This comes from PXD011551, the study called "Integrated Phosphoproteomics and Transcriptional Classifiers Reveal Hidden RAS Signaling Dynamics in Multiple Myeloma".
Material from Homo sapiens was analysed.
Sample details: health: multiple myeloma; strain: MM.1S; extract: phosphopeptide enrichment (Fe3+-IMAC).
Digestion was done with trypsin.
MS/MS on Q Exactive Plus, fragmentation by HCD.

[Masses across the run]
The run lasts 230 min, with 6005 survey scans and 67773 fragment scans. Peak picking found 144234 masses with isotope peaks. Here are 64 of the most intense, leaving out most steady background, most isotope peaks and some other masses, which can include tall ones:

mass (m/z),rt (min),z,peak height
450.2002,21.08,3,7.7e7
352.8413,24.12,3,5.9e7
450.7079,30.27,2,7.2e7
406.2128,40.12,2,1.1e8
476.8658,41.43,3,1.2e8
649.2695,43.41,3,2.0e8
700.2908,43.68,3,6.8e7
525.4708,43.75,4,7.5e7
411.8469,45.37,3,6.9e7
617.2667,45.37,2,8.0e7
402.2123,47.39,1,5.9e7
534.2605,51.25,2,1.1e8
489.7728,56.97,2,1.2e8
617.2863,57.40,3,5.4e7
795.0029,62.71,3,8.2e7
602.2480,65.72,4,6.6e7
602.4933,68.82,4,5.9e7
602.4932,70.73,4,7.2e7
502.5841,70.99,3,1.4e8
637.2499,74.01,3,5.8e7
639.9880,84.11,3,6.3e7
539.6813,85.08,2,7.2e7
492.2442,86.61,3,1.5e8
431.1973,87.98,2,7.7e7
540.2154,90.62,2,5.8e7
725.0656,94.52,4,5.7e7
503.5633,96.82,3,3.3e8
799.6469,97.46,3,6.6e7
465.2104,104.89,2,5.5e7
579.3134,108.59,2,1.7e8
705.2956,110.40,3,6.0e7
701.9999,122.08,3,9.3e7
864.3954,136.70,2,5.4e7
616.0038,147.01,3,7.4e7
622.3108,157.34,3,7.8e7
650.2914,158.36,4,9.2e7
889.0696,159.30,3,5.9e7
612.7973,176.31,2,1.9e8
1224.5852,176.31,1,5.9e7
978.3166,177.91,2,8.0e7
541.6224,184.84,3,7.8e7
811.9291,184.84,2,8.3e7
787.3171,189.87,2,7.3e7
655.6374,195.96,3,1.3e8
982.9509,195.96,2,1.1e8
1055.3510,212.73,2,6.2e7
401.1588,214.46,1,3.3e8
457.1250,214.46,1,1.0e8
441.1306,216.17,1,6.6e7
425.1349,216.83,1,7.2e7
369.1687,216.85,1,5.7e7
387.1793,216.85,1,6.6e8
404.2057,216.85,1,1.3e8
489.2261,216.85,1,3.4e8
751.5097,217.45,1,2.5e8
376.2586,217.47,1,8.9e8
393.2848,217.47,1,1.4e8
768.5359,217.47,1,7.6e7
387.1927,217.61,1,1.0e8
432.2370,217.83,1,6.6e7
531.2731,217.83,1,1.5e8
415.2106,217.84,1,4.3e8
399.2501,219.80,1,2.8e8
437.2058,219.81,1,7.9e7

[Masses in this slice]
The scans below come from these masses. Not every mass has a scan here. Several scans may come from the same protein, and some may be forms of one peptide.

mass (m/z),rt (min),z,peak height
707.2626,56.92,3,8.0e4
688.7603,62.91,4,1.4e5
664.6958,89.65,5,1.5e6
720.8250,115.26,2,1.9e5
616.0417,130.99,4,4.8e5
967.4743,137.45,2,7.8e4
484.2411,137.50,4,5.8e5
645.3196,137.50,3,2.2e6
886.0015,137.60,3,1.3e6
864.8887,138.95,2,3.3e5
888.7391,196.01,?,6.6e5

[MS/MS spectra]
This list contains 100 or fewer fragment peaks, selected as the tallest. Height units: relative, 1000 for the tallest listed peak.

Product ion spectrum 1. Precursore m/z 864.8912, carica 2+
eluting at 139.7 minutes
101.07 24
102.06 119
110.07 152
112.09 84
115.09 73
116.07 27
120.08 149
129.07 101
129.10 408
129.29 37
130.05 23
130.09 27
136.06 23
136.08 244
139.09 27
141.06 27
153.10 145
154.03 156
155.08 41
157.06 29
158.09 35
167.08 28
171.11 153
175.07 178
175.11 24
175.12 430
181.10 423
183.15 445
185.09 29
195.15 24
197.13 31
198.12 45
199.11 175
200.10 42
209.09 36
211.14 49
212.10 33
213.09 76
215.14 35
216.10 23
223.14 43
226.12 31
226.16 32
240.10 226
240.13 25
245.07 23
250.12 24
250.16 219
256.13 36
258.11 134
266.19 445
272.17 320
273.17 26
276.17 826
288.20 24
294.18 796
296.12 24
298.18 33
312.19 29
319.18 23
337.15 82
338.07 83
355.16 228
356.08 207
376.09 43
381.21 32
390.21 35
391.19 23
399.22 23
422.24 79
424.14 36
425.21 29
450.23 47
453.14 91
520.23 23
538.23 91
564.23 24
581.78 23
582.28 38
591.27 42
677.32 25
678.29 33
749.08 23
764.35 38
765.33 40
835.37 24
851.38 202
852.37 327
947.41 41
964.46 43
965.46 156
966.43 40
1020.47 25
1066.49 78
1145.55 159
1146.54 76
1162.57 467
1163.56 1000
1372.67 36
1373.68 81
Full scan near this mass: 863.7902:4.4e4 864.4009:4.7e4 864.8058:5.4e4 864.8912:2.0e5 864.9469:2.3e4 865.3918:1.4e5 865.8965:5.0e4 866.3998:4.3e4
Fragment assignments:
y2	276.17
internal-LPT-H2O	294.18
y11	1162.57
y1	175.12
b4-H3PO4	355.16
b3	356.08
y8	851.38
b2	175.07
y11-NH3	1145.55
b3-H3PO4	258.11
immonium E	102.06
b4	453.14
immonium R-NH3	112.09
b3-H2O	338.07
y11++ M+1	582.28
y7	764.35
y3	390.21
y1-NH3	158.09
b2-H2O	157.06
internal-LPT	312.19
y6	677.32
y11++	581.78
internal-PTIS	399.22
Possible identities:
1. SST(+79.97)PLPTISSSAENTR selected as M+1 [0.80]
2. other [0.20]

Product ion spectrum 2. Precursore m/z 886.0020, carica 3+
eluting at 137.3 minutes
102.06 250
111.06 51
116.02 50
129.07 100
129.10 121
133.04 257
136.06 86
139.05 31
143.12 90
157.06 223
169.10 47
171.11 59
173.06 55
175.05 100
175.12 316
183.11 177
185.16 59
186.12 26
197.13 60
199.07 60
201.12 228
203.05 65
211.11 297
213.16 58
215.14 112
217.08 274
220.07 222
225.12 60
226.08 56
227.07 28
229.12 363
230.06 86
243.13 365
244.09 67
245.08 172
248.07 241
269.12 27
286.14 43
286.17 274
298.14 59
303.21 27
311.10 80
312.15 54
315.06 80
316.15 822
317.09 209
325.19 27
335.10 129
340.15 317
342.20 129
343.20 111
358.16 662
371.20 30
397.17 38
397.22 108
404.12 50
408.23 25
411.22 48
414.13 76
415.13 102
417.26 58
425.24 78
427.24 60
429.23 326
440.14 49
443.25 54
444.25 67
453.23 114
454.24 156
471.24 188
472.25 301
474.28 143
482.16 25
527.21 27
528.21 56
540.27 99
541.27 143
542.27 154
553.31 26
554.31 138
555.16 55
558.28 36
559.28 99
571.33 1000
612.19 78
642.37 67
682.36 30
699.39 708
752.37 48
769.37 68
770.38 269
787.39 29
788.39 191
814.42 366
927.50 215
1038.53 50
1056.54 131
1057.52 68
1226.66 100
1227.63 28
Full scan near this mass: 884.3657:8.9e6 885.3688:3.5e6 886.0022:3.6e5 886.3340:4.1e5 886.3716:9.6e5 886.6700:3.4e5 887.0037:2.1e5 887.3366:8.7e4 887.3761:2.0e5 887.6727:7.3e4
Fragment assignments:
y6	571.33
y8	699.39
internal-ELD	358.16
y9	814.42
internal-ELD-H2O	340.15
y1	175.12
y6++	286.17
a1	133.04
immonium E	102.06
b2	248.07
a2	220.07
y10	927.50
b3-H2O	317.09
internal-LELD	471.24
y5	474.28
y6-NH3	554.31
y11	1056.54
b3	335.10
y3-NH3	343.20
internal-PGGGK	397.22
y13	1226.66
b2-H2O	230.06
internal-DGA	244.09
y7	642.37
y4	417.26
y11-H2O	1038.53
b4-H2O	404.12
internal-DGL	286.14
y8-NH3	682.36
internal-PGGG	269.12
y2	303.21
Possible identities:
1. C(+57.02)SSSS(+79.97)GGGS(+79.97)SGDEDGLELDGAPGGGKR [0.25]
2. C(+57.02)SSSSGGGS(+79.97)S(+79.97)GDEDGLELDGAPGGGKR [0.20]
3. C(+57.02)SSSS(+79.97)GGGSS(+79.97)GDEDGLELDGAPGGGKR [0.15]
4. C(+57.02)SSS(+79.97)SGGGS(+79.97)SGDEDGLELDGAPGGGKR [0.15]
5. other [0.25]

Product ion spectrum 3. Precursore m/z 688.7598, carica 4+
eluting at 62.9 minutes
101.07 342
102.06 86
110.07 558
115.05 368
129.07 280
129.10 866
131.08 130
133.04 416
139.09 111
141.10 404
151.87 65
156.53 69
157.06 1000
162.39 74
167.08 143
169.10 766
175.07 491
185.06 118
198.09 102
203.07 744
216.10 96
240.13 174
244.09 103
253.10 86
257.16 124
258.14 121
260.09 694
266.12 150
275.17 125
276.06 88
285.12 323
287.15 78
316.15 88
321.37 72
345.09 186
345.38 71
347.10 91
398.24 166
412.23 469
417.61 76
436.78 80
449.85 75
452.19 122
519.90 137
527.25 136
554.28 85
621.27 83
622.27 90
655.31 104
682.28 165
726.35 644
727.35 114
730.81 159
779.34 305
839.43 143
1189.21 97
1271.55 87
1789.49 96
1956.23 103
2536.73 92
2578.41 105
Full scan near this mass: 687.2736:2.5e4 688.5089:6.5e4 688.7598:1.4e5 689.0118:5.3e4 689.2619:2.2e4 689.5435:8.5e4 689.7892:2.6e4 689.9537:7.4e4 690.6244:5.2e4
Fragment assignments:
y1-H2O	129.10
b2	203.07
b3	260.09
y6	726.35
immonium H	110.07
a2	175.07
y3	412.23
immonium C(cam)	133.04
immonium Q	101.07
y7	839.43
y4	527.25
y2	275.17
internal-AQDH	452.19
y2-NH3	258.14
b2-H2O	185.06
y5	655.31
internal-DGA	244.09
immonium E	102.06
Possible identities:
1. SDGAC(+57.02)DS(+79.97)PSSDKENS(+79.97)SQIAQDHQK selected as M+1 [0.15]
2. SDGAC(+57.02)DS(+79.97)PS(+79.97)SDKENSSQIAQDHQK selected as M+1 [0.15]
3. SDGAC(+57.02)DS(+79.97)PSS(+79.97)DKENSSQIAQDHQK selected as M+1 [0.15]
4. SDGAC(+57.02)DS(+79.97)PSSDKENSS(+79.97)QIAQDHQK selected as M+1 [0.15]
5. other [0.40]

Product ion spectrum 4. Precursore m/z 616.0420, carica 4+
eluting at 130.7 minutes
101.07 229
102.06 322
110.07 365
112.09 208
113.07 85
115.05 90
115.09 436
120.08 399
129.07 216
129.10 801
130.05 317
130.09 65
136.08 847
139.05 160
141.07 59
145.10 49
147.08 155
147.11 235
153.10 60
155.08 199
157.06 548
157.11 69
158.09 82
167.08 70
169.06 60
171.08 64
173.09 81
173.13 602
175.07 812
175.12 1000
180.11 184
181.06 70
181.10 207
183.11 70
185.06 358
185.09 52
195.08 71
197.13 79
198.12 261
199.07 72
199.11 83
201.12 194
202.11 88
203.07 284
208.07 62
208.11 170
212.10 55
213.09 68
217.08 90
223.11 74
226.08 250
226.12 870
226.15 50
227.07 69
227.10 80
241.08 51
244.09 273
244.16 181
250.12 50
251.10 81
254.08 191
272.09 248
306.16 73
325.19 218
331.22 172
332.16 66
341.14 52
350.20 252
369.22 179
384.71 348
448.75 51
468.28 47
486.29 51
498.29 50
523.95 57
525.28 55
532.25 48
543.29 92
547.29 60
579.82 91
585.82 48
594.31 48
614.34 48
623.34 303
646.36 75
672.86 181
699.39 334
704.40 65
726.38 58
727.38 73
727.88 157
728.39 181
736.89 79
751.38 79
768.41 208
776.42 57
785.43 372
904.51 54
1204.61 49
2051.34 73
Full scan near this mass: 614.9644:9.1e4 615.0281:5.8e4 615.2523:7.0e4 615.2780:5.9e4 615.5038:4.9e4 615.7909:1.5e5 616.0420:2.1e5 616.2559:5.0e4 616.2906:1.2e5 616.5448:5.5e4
Fragment assignments: nothing assigned
Possible identities: unknown

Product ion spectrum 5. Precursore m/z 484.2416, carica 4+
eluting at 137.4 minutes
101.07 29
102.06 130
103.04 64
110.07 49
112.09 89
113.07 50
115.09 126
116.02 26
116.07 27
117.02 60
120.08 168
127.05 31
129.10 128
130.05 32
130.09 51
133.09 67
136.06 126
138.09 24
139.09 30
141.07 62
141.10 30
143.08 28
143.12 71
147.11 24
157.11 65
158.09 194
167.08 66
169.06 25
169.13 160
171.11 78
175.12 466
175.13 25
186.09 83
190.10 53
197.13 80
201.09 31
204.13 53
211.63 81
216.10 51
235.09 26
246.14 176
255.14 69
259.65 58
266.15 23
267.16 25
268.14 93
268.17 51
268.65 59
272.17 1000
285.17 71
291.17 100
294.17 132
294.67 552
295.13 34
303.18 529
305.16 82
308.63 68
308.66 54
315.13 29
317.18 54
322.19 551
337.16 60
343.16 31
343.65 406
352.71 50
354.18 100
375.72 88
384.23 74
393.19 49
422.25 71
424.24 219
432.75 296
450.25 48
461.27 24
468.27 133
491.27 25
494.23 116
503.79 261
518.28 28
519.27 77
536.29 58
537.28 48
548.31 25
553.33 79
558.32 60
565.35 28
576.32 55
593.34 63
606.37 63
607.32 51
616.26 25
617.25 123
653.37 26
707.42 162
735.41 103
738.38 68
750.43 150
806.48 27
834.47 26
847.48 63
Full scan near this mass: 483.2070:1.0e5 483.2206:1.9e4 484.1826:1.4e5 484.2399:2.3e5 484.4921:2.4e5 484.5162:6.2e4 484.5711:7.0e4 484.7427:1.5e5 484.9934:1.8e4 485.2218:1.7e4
Fragment assignments:
y2	272.17
y1	175.12
y7++	432.75
y9++	503.79
y7-NH3++	424.24
y1-NH3	158.09
y6-NH3	750.43
y8++	468.27
immonium E	102.06
b3-H3PO4	354.18
b2-NH3	268.14
immonium R-NH3	112.09
y6-NH3++	375.72
y10++	553.33
y6++	384.23
b2	285.17
y2-NH3	255.14
y1-H2O	157.11
y7-NH3	847.48
y11-NH3++	593.34
internal-PVA	268.17
a1	101.07
y5-NH3	653.37
b2-H2O	267.16
internal-APP	266.15
Possible identities:
1. QRS(+79.97)LS(+79.97)PVAAPPLREPR [0.99]

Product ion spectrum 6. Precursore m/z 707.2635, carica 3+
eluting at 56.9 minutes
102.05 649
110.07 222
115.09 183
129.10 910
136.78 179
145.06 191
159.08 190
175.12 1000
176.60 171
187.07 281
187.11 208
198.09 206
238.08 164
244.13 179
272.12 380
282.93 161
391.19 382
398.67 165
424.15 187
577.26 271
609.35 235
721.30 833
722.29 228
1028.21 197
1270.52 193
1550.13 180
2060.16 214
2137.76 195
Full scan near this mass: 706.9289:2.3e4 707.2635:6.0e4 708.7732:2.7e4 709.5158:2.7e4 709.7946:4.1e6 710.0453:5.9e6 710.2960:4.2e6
Fragment assignments:
y1	175.12
y7	721.30
immonium E	102.05
y3	391.19
b3	272.12
y5	577.26
a2	145.06
a3	244.13
Possible identities:
1. GDVEGSQS(+79.97)QDEGEGSGESER selected as M+1 [0.45]
2. GDVEGS(+79.97)QSQDEGEGSGESER selected as M+1 [0.40]

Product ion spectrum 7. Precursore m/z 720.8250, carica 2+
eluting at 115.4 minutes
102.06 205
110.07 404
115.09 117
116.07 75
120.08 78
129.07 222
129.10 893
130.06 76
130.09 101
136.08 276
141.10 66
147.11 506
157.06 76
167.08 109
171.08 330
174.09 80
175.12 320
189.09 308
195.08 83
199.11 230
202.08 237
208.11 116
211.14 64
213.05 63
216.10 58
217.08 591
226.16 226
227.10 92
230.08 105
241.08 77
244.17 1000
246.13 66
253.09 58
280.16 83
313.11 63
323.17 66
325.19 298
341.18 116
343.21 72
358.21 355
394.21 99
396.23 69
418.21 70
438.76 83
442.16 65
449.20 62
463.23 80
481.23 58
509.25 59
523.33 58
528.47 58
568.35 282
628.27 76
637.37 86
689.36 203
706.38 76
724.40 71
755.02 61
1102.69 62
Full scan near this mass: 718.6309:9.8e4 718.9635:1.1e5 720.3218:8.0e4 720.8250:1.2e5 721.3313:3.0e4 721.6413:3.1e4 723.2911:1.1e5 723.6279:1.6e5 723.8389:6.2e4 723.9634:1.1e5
Fragment assignments:
y2	244.17
y1-H2O	129.10
b2	217.08
y1	147.11
y3	358.21
a2	189.09
internal-PLN	325.19
y5	568.35
y2-H2O	226.16
y3-NH3	341.18
y1-NH3	130.09
y6-H3PO4	637.37
y7-H3PO4	724.40
b3-H2O	313.11
Possible identities:
1. TDNSSLSS(+79.97)PLNPK selected as M+1 [0.75]
2. TDNSSLS(+79.97)SPLNPK selected as M+1 [0.10]
3. other [0.15]

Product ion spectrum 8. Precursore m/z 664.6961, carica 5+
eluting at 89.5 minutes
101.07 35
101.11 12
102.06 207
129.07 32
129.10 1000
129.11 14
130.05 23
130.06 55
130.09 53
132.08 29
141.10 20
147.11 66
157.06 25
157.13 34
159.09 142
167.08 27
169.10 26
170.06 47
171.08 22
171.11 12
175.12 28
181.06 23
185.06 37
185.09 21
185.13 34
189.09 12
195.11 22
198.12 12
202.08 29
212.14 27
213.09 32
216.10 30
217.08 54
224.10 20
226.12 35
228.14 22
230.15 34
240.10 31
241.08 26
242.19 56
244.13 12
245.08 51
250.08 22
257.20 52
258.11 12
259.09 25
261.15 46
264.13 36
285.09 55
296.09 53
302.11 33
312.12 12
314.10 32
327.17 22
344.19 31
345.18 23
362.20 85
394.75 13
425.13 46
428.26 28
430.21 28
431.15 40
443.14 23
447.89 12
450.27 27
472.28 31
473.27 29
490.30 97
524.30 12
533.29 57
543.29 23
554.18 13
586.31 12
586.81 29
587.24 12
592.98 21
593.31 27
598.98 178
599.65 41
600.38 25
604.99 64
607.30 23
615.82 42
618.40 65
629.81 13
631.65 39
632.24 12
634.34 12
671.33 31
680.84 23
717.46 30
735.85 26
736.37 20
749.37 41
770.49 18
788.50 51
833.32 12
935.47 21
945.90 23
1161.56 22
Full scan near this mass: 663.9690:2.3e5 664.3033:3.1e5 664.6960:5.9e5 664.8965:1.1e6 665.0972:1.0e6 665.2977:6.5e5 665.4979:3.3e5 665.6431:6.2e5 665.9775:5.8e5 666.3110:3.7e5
Fragment assignments: nothing assigned
Possible identities: unknown

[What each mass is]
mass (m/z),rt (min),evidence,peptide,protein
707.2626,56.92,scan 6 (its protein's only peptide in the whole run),GDVEGSQS(+79.97)QDEGEGSGESER selected as M+1 (site uncertain),SMC3 (rests on one peptide)
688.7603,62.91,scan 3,SDGAC(+57.02)DS(+79.97)PSSDKENS(+79.97)SQIAQDHQK selected as M+1 (only a guess),"BAZ1B, if the peptide is right"
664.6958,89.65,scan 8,no label,-
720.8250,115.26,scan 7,TDNSSLSS(+79.97)PLNPK selected as M+1 (site uncertain),BAZ1B
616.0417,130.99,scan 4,no label,-
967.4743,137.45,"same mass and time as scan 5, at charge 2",QRS(+79.97)LS(+79.97)PVAAPPLREPR,RBM15B
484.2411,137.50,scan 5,QRS(+79.97)LS(+79.97)PVAAPPLREPR,RBM15B
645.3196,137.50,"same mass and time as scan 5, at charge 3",QRS(+79.97)LS(+79.97)PVAAPPLREPR,RBM15B
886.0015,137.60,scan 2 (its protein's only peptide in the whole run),C(+57.02)SSSS(+79.97)GGGS(+79.97)SGDEDGLELDGAPGGGKR (only a guess),"RCC2, if the peptide is right (rests on one peptide)"
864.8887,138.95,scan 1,SST(+79.97)PLPTISSSAENTR selected as M+1 (uncertain),"TMPO, if the peptide is right"
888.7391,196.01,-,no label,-